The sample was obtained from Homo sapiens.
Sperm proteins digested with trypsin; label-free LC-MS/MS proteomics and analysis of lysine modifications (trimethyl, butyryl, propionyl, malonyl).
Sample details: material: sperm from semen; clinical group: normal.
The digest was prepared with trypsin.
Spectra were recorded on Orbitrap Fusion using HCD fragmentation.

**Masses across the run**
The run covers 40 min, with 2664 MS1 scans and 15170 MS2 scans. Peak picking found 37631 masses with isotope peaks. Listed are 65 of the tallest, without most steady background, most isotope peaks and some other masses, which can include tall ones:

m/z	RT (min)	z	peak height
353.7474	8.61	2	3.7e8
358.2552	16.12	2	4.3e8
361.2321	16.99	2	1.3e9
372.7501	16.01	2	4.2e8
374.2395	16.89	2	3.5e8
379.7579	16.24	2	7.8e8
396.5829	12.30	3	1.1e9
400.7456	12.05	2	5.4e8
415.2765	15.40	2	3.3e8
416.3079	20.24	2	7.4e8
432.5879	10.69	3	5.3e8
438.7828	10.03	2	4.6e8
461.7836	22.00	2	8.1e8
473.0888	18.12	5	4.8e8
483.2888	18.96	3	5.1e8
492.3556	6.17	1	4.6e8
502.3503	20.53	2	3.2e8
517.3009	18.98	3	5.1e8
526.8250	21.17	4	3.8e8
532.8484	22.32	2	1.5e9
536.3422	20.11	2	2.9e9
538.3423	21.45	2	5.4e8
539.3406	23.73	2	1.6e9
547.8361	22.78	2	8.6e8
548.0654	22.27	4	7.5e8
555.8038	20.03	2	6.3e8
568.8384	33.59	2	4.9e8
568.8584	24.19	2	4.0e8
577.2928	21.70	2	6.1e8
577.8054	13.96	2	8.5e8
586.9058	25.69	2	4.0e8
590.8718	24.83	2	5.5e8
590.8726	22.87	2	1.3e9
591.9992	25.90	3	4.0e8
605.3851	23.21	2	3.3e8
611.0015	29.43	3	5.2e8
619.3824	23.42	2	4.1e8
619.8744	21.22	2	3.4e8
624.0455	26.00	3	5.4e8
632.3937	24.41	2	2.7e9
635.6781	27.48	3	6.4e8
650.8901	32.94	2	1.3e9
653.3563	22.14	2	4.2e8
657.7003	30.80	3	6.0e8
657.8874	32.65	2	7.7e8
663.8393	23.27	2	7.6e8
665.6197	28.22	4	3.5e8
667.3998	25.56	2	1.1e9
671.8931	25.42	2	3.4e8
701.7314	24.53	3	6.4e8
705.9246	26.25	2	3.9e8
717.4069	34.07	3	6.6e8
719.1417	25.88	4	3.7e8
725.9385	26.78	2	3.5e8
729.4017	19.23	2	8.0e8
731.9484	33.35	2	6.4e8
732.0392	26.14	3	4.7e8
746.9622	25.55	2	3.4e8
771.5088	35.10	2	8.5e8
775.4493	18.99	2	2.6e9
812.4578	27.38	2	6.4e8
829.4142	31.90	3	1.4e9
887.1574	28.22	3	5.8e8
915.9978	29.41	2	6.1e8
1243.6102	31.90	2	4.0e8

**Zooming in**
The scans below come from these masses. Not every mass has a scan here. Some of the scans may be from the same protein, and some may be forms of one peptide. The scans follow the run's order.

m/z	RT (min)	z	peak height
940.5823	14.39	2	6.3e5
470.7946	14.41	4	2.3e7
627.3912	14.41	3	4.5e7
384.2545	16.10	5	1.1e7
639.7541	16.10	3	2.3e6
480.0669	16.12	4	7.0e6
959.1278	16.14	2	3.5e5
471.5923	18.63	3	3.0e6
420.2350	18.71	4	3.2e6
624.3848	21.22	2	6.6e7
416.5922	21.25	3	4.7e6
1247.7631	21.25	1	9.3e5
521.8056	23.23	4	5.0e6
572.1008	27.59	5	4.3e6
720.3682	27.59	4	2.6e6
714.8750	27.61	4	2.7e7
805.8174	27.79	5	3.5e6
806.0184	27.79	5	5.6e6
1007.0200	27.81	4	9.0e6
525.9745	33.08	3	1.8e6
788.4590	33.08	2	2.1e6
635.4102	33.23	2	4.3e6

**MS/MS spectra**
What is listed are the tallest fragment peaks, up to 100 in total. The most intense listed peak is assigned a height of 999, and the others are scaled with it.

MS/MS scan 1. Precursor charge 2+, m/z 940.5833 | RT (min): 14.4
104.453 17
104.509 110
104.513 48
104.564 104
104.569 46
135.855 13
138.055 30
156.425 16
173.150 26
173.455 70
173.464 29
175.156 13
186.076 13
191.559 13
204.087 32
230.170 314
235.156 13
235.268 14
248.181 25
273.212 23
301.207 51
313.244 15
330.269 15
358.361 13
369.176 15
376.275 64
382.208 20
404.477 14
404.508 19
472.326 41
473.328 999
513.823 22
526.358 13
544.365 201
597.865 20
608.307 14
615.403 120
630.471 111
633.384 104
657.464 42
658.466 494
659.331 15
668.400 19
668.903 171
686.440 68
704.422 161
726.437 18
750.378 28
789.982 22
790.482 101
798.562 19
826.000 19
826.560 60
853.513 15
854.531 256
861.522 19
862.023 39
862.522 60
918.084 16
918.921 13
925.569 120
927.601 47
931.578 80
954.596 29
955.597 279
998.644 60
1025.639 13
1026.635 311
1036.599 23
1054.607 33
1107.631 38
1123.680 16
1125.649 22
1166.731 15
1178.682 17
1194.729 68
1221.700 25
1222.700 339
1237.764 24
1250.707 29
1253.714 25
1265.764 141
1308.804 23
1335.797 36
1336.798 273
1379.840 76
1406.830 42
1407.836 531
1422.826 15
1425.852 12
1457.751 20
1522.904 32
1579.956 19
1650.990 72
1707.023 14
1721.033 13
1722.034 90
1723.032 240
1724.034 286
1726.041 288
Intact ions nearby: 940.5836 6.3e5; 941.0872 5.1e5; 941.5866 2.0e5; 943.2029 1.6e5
Peptide call: (tmt)-AK(tmt)PAEAPAAAAPK(tmt), high, 99%
Peaks accounted for:
y2: 473.328
b11: 1407.836
b2: 658.466
y11: 1222.700
cleaved tag: 230.170
b6: 1026.635
b5: 955.597
b10: 1336.798
y7: 854.531
y3: 544.365
b10(2+): 668.903
b11(2+): 704.422
b9: 1265.764
y8: 925.569
y4: 615.403
a2: 630.471
b9(2+): 633.384
y12(2+): 790.482
precursor-H2O(2+): 931.578
a11: 1379.840
b8: 1194.729
y5: 686.440
y1: 376.275
a6: 998.644
b4: 826.560
b1: 301.207
a5: 927.601
y10-H2O: 1107.631
y9: 1054.607
a9: 1237.764
y9-H2O: 1036.599
a1: 273.212
a10: 1308.804
y10: 1125.649
b6(2+): 513.823
internal PAAAA: 382.208
b8(2+): 597.865
a4: 798.562
y12: 1579.956
b7: 1123.680
a8: 1166.731
internal PAEA: 369.176
y3-H2O: 526.358

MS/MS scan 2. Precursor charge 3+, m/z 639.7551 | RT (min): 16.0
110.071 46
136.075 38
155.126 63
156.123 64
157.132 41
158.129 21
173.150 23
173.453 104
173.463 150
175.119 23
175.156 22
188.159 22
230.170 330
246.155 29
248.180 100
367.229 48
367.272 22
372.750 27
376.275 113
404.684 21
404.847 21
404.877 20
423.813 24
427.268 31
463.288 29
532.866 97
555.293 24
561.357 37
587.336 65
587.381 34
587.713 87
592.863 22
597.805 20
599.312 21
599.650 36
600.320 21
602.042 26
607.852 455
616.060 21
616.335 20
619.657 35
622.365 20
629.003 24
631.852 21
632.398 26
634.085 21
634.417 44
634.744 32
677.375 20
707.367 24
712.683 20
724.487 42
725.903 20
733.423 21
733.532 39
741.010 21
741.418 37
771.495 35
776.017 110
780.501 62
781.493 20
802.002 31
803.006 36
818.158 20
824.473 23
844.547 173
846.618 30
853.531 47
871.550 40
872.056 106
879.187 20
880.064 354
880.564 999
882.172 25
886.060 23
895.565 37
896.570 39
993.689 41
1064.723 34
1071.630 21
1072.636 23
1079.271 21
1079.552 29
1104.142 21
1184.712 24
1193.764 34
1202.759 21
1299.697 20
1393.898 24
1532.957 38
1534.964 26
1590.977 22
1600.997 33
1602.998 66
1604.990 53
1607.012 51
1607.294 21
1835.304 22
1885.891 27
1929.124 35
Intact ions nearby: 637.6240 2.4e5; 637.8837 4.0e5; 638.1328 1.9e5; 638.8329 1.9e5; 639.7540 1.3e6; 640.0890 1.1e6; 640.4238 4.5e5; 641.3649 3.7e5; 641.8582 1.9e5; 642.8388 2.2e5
Peptide call: (tmt)-HK(tmt)EAFLK(tmt)K(tmt), high, 99%
Peaks accounted for:
cleaved tag: 230.170
y1: 376.275
y7(2+): 776.017
y5(2+): 532.866
b1: 367.229
b3: 853.531
imm(H): 110.071
b2: 724.487
y4: 993.689
y2: 733.532
b7(2+): 771.495
y6: 1193.764
y5: 1064.723
b3(2+): 427.268
y3: 846.618
y3(2+): 423.813
b6: 1184.712
b5 isotope: 1072.636
y2(2+): 367.272
b6(2+): 592.863
b5: 1071.630

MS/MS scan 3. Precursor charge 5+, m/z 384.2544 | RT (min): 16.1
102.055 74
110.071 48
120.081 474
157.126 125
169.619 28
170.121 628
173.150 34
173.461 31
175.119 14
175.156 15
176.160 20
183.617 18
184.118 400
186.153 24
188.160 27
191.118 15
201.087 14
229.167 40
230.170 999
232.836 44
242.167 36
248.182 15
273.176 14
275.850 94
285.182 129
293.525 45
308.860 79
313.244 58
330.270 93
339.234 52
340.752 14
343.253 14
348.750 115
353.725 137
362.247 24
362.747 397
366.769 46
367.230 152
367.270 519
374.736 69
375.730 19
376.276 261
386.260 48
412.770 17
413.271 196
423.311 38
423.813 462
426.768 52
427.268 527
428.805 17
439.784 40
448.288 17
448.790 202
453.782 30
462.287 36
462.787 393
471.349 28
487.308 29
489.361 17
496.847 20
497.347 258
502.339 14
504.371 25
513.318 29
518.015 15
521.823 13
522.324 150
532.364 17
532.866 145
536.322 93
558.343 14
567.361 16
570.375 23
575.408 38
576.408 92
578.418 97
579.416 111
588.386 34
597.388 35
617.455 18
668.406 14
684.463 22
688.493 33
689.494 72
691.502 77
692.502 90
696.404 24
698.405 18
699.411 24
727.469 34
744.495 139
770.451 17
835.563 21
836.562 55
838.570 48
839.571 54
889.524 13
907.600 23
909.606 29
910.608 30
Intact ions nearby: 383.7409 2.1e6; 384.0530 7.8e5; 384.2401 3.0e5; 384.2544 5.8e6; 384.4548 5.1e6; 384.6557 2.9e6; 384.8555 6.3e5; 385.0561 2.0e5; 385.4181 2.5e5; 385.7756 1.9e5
The same neutral mass as scan 2, at another charge and at about the same time. Shared peaks include that scan's b1, b3(2+), y1, y2(2+), y3(2+) and y5(2+).
Peptide call: (tmt)-HK(tmt)EAFLK(tmt)K(tmt), high, 99%
Peaks accounted for:
cleaved tag: 230.170
b3(2+): 427.268
y2(2+): 367.270
imm(F): 120.081
y3(2+): 423.813
b1(2+): 184.118
b2(2+): 362.747
b4(2+): 462.787
y1: 376.276
y4(2+): 497.347
b1: 367.230
y5(2+): 532.866
b3(3+): 285.182
b5(2+): 536.322
b4(3+): 308.860
imm(E): 102.055
a1: 339.234
imm(H): 110.071
b2(3+): 242.167
y6(2+): 597.388
y6-H2O(2+): 588.386
b4-H2O(2+): 453.782
internal K(tmt)E: 487.308
internal LK(tmt): 471.349
internal K(tmt)EA: 558.343
internal EA: 201.087

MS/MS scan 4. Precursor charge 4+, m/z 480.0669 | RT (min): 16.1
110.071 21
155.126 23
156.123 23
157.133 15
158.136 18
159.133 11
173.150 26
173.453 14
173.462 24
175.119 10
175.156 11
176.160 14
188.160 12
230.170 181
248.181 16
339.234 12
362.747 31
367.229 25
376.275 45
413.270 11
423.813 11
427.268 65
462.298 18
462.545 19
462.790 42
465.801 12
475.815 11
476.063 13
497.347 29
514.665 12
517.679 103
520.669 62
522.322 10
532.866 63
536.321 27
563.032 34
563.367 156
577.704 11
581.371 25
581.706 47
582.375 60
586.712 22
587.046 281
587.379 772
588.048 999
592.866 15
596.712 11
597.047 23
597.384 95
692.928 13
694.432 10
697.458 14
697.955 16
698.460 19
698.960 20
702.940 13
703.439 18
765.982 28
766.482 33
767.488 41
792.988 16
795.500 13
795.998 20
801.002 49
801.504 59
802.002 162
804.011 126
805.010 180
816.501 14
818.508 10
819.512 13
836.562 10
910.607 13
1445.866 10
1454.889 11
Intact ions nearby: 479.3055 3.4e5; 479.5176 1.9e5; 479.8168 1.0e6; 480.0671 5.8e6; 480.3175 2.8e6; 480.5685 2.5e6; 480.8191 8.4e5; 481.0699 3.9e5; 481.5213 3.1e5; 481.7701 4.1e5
The same neutral mass as scan 3, in a different charge state and at about the same time. Recurring here: that scan's b3(2+), b4(2+), b5(2+), y1, y3(2+), y4(2+), y5(2+) and y6(2+).
Peptide call: (tmt)-HK(tmt)EAFLK(tmt)K(tmt), fairly high, 90%
Peaks accounted for:
cleaved tag: 230.170
y7(3+): 517.679
y6(2+): 597.384
b3(2+): 427.268
y5(2+): 532.866
y1: 376.275
b4(2+): 462.790
b2(2+): 362.747
y4(2+): 497.347
b5(2+): 536.321
b1: 367.229
imm(H): 110.071
b6(2+): 592.866
precursor-NH3(4+) isotope: 476.063
b7(3+): 514.665
a1: 339.234
y3(2+): 423.813
precursor-NH3(4+): 475.815

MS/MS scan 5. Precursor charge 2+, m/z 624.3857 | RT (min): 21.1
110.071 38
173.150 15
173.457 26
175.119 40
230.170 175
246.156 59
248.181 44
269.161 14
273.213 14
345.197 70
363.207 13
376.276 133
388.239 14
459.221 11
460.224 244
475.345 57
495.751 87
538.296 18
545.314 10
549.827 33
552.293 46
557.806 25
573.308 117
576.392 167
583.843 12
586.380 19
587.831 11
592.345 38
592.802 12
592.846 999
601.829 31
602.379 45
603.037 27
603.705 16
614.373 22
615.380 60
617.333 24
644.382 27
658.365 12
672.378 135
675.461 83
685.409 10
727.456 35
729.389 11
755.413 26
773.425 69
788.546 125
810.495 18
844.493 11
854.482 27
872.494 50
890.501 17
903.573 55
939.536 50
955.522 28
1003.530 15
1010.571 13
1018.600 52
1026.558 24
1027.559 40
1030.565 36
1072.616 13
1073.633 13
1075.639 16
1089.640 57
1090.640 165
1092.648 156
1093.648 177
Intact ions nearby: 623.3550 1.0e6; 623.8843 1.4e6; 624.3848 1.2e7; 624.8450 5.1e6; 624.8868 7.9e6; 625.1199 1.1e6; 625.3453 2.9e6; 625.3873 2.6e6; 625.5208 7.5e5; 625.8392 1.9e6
Peptide call: (tmt)-DDLVTVK(tmt), high, 99%
Peaks accounted for:
b2: 460.224
cleaved tag: 230.170
y3: 576.392
b4: 672.378
y1: 376.276
y5: 788.546
b3: 573.308
y4: 675.461
b1: 345.197
b5: 773.425
precursor-H2O(2+): 615.380
y2: 475.345
y6: 903.573
b6: 872.494
b6-H2O: 854.482
a4: 644.382
b5-H2O: 755.413
a6: 844.493
a3: 545.314

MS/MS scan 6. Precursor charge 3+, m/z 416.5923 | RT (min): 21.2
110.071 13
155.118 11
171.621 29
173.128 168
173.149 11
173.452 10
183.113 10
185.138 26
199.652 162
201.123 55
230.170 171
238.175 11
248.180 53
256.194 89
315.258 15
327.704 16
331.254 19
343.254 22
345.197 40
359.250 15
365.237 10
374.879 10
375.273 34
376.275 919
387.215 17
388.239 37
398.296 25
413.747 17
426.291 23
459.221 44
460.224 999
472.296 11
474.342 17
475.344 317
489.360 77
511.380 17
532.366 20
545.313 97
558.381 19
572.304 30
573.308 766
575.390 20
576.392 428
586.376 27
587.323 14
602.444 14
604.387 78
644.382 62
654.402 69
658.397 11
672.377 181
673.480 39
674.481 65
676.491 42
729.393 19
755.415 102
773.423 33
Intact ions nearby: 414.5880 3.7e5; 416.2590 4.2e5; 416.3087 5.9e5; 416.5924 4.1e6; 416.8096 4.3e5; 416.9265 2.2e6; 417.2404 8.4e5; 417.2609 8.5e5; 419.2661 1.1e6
The same neutral mass as scan 5, at another charge and at about the same time. The peaks in common include that scan's b1, b2, b3, b4, b5, y1, y2 and y3.
Peptide call: (tmt)-DDLVTVK(tmt), high, 98%
Peaks accounted for:
b2: 460.224
y1: 376.275
b3: 573.308
y3: 576.392
y2: 475.344
b4: 672.377
cleaved tag: 230.170
internal VT-CO: 173.128
b5-H2O: 755.415
a3: 545.313
a4: 644.382
internal VT: 201.123
b1: 345.197
b5: 773.423
y3-H2O: 558.381
y1-NH3: 359.250
y2(2+): 238.175
internal VT-H2O: 183.113

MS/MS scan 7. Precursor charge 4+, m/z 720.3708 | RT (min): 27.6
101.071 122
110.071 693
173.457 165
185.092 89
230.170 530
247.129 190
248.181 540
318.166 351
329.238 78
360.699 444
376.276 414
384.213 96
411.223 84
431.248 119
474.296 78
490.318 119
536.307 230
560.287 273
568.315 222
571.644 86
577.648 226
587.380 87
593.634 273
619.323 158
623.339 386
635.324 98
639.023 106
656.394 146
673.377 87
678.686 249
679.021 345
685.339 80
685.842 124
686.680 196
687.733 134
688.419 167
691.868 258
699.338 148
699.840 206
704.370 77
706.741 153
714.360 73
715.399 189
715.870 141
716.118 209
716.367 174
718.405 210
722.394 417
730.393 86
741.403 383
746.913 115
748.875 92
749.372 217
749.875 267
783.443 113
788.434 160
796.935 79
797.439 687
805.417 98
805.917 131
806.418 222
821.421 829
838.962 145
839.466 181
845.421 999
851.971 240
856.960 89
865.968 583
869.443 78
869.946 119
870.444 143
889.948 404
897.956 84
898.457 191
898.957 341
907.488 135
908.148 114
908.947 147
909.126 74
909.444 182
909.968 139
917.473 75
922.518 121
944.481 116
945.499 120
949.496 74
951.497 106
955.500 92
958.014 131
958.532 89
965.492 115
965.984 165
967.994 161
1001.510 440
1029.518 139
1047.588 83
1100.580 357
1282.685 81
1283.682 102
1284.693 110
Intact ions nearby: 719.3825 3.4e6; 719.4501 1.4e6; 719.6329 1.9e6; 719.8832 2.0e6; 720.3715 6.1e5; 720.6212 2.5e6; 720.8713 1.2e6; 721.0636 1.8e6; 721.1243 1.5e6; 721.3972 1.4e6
Peptide call: no confident match

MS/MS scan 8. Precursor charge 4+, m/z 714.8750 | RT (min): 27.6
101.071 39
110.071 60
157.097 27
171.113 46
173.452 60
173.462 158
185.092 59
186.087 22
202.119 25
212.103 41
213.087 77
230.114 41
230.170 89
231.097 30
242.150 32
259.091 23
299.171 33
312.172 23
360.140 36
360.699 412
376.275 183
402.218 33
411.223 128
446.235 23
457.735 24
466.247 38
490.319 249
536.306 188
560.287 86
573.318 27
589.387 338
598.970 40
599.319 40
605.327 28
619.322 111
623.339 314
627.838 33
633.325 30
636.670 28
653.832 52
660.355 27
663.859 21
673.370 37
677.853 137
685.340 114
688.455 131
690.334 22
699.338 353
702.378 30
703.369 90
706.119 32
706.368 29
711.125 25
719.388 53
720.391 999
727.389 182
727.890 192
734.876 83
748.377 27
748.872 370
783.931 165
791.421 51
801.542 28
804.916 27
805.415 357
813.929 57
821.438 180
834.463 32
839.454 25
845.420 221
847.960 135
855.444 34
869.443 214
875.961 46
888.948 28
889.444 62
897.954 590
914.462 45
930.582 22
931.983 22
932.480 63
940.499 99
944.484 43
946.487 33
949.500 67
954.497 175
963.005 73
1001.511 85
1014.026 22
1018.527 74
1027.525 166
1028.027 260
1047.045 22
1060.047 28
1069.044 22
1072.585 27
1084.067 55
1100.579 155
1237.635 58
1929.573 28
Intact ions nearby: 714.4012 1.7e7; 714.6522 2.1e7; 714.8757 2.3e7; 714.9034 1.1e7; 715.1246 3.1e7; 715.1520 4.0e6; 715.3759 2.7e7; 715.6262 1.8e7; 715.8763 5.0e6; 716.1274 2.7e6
Peptide call: (tmt)-SNELGDVGVHC(cam)VLQGLQTPSC(cam)K(tmt), high, 99%
Peaks accounted for:
y4: 720.391
b15(2+): 897.954
y4(2+): 360.699
b12(2+): 748.872
b13(2+): 805.415
b11(2+): 699.338
y3: 623.339
b6: 845.420
b14(2+): 869.443
y2: 536.306
y1: 376.275
y5: 821.438
b16(2+): 954.497
b9: 1100.579
y5(2+): 411.223
b10(2+): 619.322
y4-NH3: 703.369
cleaved tag: 230.170
b3: 560.287
b8: 1001.511
b17(2+): 1018.527
y6: 949.500
b15-NH3(2+): 889.444
imm(H): 110.071
internal PS: 185.092
b10: 1237.635
internal LG: 171.113
b7: 944.484
internal QT: 230.114
internal QT-H2O: 212.103
imm(Q): 101.071
y6-H2O(2+): 466.247
b4: 673.370
internal LQG: 299.171
y5-H2O(2+): 402.218
internal LQ: 242.150
y4-H2O: 702.378
b18-H2O(2+): 1060.047
y3-H2O: 605.327
b15-H2O(2+): 888.948
a9: 1072.585
internal VG: 157.097
internal QT-CO: 202.119
y3(2+): 312.172
b11-H2O(2+): 690.334
internal QG: 186.087
b18(2+): 1069.044

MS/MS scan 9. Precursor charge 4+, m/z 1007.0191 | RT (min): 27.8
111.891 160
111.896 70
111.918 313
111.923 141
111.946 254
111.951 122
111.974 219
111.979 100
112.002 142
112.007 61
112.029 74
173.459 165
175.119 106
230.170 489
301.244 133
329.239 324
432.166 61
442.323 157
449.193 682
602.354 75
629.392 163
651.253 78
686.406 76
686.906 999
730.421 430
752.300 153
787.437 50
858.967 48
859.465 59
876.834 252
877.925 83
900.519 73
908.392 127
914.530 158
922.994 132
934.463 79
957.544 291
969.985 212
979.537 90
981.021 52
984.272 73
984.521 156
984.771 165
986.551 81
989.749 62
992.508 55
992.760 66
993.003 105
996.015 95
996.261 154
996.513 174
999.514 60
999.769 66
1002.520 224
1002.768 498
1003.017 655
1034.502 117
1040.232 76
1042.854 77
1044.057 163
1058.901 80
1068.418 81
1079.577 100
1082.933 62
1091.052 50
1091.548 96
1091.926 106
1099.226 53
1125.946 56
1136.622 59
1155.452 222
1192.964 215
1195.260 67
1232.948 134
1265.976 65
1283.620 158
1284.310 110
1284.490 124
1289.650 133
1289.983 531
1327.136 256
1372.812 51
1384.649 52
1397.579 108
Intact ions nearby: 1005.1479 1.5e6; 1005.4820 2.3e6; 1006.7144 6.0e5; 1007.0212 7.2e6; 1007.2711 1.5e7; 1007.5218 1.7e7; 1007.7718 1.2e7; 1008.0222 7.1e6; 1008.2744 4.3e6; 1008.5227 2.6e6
Peptide call: (tmt)-VLC(cam)QGLK(tmt)DSPC(cam)QLEALK(tmt)LESC(cam)GVTSDNC(cam)R, high, 99%
Peaks accounted for:
b8(2+): 686.906
y3: 449.193
precursor-NH3(4+) isotope: 1003.017
precursor-NH3(4+): 1002.768
cleaved tag: 230.170
b4: 730.421
b1: 329.239
b19(3+): 957.544
y21(2+): 1327.136
b17(3+): 876.834
precursor-H2O(4+): 1002.520
y10: 1155.452
b26(3+): 1192.964
y15(2+): 969.985
b7(2+): 629.392
b14(2+): 1044.057
y20(2+): 1283.620
b18(3+): 914.530
b2: 442.323
y6: 752.300
y28(3+): 1232.948
a1: 301.244
b12(2+): 922.994
y8: 908.392
y11: 1284.490
y16(2+): 1034.502
b28(3+): 1284.310
y12: 1397.579
b23(3+): 1091.926
y1: 175.119
b15(2+): 1079.577
y17(2+) isotope: 1091.548
b13(2+): 979.537
y13(2+): 877.925
b20(3+): 986.551
y9: 1068.418
b22(3+): 1058.901
y14(2+): 934.463
y5: 651.253
b3: 602.354
b6: 900.519
y27(3+): 1195.260
y3-NH3: 432.166
b11(2+) isotope: 859.465
y25(3+): 1099.226
y22(2+): 1384.649
b8: 1372.812
b5: 787.437
y17(2+): 1091.052
b11(2+): 858.967

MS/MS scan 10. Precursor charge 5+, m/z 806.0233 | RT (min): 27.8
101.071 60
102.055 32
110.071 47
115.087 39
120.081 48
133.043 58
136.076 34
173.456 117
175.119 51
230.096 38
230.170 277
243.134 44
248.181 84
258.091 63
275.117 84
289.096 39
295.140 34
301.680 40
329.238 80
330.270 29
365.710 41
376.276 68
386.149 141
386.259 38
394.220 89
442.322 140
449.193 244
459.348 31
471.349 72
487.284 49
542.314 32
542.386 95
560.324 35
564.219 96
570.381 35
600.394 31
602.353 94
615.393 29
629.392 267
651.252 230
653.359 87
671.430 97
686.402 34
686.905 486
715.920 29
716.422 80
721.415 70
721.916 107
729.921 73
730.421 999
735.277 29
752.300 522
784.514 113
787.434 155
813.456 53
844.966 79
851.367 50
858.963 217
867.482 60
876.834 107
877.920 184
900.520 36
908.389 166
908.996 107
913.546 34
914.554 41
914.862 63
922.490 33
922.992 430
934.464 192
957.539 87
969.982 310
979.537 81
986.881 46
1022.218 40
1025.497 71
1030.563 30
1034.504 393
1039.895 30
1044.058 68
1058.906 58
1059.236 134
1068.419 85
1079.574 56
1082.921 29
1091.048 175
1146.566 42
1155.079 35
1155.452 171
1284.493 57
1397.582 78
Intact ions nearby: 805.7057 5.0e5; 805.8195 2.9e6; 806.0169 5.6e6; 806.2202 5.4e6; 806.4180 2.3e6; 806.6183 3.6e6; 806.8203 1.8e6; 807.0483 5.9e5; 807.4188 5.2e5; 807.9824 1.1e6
Peptide call: (tmt)-VLC(cam)QGLK(tmt)DSPC(cam)QLEALK(tmt)LESC(cam)GVTSDNC(cam)R with an M+1 precursor, fairly high, 90%
Peaks accounted for:
y6: 752.300
b8(2+): 686.905
b12(2+): 922.992
y16(2+): 1034.504
y15(2+): 969.982
cleaved tag: 230.170
b7(2+): 629.392
y3: 449.193
y5: 651.252
b11(2+): 858.963
y14(2+): 934.464
y13(2+): 877.920
y17(2+): 1091.048
y10: 1155.452
y8: 908.389
b5: 787.434
internal PC(cam)Q: 386.149
b2: 442.322
b22(3+) isotope: 1059.236
b17(3+): 876.834
b9-H2O(2+) isotope: 721.916
internal EALK(tmt): 671.430
y4: 564.219
internal ALK(tmt): 542.386
b3: 602.353
b19(3+): 957.539
y9: 1068.419
b13(2+): 979.537
b1: 329.238
y12: 1397.582
internal LK(tmt): 471.349
y16-H2O(2+): 1025.497
b9-H2O(2+): 721.415
b14(2+): 1044.058
internal PC(cam): 258.091
imm(Q): 101.071
b22(3+): 1058.906
imm(C(cam)): 133.043
y11: 1284.493
b15(2+): 1079.574
y1: 175.119
y7: 851.367
internal LE: 243.134
y18-NH3(2+): 1146.566
internal C(cam)Q: 289.096
internal PC(cam)-CO: 230.096
b6: 900.520
y18(2+): 1155.079
internal K(tmt)DS: 560.324
internal K(tmt)DS-H2O: 542.314
imm(E): 102.055
internal K(tmt)LE: 600.394
b21(3+): 1039.895
y6-NH3: 735.277

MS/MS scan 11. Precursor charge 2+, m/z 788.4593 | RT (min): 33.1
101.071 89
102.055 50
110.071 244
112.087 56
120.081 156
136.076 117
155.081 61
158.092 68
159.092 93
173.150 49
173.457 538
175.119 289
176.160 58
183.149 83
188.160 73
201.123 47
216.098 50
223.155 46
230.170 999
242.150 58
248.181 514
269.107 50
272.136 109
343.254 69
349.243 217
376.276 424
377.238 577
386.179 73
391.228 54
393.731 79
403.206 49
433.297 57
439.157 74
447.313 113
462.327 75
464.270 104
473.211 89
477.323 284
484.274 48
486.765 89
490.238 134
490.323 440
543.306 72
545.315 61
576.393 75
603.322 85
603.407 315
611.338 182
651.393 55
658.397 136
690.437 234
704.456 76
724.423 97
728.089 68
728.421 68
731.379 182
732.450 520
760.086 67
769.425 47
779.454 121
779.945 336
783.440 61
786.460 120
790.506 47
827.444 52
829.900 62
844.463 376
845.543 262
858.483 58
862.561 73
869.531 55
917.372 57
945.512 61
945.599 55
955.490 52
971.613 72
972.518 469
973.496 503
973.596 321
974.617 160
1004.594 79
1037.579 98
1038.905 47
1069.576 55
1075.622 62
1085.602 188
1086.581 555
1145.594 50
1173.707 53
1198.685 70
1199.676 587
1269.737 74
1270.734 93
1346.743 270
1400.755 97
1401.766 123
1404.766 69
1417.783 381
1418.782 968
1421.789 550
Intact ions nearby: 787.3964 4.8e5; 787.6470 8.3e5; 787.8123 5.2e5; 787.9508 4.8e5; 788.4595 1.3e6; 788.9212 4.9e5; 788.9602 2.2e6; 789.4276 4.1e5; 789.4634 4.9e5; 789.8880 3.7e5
Peptide call: (tmt)-FLLELQISNNR, high, 99%
Peaks accounted for:
cleaved tag: 230.170
y10: 1199.676
b1: 377.238
y9: 1086.581
b4: 732.450
b2: 490.323
y7: 844.463
precursor-NH3(2+): 779.945
b6: 973.596
b3: 603.407
y1: 175.119
a1: 349.243
y6: 731.379
imm(F): 120.081
y4: 490.238
precursor-H2O(2+): 779.454
y2-NH3: 272.136
b9-NH3: 1270.734
imm(Q): 101.071
y4-NH3: 473.211
y5: 603.322
a4: 704.456
a2: 462.327
b9-H2O: 1269.737
y3-NH3: 386.179
y1-NH3: 158.092
imm(R-NH3): 112.087
a6: 945.599
b8: 1173.707
y8-H2O: 955.490
y7-NH3: 827.444
imm(E): 102.055
y3: 403.206
internal LELQ: 484.274

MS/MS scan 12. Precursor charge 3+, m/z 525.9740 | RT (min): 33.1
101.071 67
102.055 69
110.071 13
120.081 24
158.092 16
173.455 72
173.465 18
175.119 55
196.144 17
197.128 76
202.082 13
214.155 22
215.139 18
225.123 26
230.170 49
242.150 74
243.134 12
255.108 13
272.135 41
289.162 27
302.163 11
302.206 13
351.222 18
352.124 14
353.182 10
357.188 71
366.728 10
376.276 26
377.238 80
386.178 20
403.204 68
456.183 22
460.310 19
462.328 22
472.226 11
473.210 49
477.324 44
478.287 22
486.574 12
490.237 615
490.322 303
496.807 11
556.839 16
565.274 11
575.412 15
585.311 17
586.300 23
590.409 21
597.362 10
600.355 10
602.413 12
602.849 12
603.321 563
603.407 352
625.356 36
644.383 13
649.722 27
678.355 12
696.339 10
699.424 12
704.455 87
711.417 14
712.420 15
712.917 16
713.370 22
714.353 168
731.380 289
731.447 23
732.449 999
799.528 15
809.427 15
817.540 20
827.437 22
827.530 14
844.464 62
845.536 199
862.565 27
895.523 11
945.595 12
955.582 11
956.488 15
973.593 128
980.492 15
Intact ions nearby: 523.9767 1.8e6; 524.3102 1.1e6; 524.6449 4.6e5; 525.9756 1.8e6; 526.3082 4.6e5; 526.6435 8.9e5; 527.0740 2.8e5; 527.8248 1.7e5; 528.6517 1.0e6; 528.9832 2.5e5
The same neutral mass as scan 11, in a different charge state and at about the same time. Shared peaks include that scan's b4, b6, y1, y3, y4, y5, y6 and y7.
Peptide call: (tmt)-FLLELQISNNR, high, 99%
Peaks accounted for:
b4: 732.449
y4: 490.237
y5: 603.321
b3: 603.407
b2: 490.322
y6: 731.380
b5: 845.536
y6-NH3: 714.353
b6: 973.593
a4: 704.455
b1: 377.238
internal LQ: 242.150
y6-H2O(2+): 357.188
imm(E): 102.055
y3: 403.204
imm(Q): 101.071
y7: 844.464
y1: 175.119
cleaved tag: 230.170
y4-NH3: 473.210
y2-NH3: 272.135
y2: 289.162
internal LE-H2O: 225.123
imm(F): 120.081
y5-NH3: 586.300
a2: 462.328
y6-H2O: 713.370
y7-NH3: 827.437
internal LQ-CO: 214.155
y3-NH3: 386.178
a5: 817.540
internal LE-CO: 215.139
y5-H2O: 585.311
y1-NH3: 158.092
y8-NH3: 956.488
a3: 575.412
b5-H2O: 827.530
internal SN: 202.082
a6: 945.595
internal LE: 243.134
y4-H2O: 472.226
b6-H2O: 955.582
y5(2+): 302.163

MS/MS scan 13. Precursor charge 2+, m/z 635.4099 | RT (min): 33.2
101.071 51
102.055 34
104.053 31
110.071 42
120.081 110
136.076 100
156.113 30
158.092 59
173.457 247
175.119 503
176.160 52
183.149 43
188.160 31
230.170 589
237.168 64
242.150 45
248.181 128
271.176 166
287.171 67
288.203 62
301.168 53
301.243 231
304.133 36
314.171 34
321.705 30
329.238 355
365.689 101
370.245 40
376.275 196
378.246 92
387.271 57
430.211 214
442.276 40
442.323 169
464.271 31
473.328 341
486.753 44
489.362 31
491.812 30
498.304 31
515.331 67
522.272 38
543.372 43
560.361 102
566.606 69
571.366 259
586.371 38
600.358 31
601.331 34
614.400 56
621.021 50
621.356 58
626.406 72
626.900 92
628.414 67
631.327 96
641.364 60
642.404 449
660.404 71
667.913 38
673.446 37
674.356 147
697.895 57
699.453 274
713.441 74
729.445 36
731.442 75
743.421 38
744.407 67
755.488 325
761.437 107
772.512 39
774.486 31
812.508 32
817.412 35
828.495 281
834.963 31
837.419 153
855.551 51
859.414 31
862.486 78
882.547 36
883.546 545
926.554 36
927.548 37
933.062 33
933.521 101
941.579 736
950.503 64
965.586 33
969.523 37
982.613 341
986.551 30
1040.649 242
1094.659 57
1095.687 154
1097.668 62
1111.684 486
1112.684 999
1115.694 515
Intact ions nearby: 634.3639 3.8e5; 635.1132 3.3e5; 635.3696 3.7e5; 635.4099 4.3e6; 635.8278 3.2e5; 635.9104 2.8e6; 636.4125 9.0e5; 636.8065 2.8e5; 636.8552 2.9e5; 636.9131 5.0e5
Peptide call: (tmt)-VLEALQVLR, high, 99%
Peaks accounted for:
y8: 941.579
cleaved tag: 230.170
b6: 883.546
y1: 175.119
b4: 642.404
b1: 329.238
b7: 982.613
b5: 755.488
y7: 828.495
y6: 699.453
b3: 571.366
a1: 301.243
b2: 442.323
y2-NH3: 271.176
precursor-NH3(2+): 626.900
precursor-H2O(2+): 626.406
y4: 515.331
y5: 628.414
y2: 288.203
y1-NH3: 158.092
y3: 387.271
imm(Q): 101.071
a6: 855.551
internal LQ: 242.150
a3: 543.372
y3-NH3: 370.245
imm(E): 102.055
internal LEA: 314.171
b7-NH3: 965.586
y4-NH3: 498.304

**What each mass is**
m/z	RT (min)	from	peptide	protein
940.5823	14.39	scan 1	(tmt)-AK(tmt)PAEAPAAAAPK(tmt)	DLST
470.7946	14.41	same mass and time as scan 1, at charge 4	(tmt)-AK(tmt)PAEAPAAAAPK(tmt)	DLST
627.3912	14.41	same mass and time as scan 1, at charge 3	(tmt)-AK(tmt)PAEAPAAAAPK(tmt)	DLST
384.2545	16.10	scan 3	(tmt)-HK(tmt)EAFLK(tmt)K(tmt)	DLST
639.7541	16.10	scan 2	(tmt)-HK(tmt)EAFLK(tmt)K(tmt)	DLST
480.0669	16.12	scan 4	(tmt)-HK(tmt)EAFLK(tmt)K(tmt)	DLST
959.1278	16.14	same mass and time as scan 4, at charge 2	(tmt)-HK(tmt)EAFLK(tmt)K(tmt)	DLST
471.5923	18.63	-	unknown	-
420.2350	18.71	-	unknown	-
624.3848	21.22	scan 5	(tmt)-DDLVTVK(tmt)	DLST
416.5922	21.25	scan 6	(tmt)-DDLVTVK(tmt)	DLST
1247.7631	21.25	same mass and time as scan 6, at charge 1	(tmt)-DDLVTVK(tmt)	DLST
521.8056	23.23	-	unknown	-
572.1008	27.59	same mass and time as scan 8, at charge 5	(tmt)-SNELGDVGVHC(cam)VLQGLQTPSC(cam)K(tmt)	RNH1
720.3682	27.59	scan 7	unknown	-
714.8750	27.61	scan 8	(tmt)-SNELGDVGVHC(cam)VLQGLQTPSC(cam)K(tmt)	RNH1
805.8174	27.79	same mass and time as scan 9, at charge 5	(tmt)-VLC(cam)QGLK(tmt)DSPC(cam)QLEALK(tmt)LESC(cam)GVTSDNC(cam)R	RNH1
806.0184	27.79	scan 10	(tmt)-VLC(cam)QGLK(tmt)DSPC(cam)QLEALK(tmt)LESC(cam)GVTSDNC(cam)R with an M+1 precursor	RNH1
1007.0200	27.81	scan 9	(tmt)-VLC(cam)QGLK(tmt)DSPC(cam)QLEALK(tmt)LESC(cam)GVTSDNC(cam)R	RNH1
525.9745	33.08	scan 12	(tmt)-FLLELQISNNR	RNH1
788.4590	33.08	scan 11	(tmt)-FLLELQISNNR	RNH1
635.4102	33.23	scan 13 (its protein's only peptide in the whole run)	(tmt)-VLEALQVLR	WDR26 (rests on one peptide)

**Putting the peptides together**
- Scans 1, 2, 3, 4, 5 and 6: 3 peptides of Dihydrolipoyllysine-residue succinyltransferase component of 2-oxoglutarate dehydrogenase complex, mitochondrial (DLST, P36957). These scans cover residues 68-74, 153-165 and 266-273 of its 453 residues.
- Scans 8, 9, 10, 11 and 12: 3 peptides of Ribonuclease inhibitor (RNH1, P13489). These scans cover residues 65-86, 189-217 and 342-352 of its 461 residues.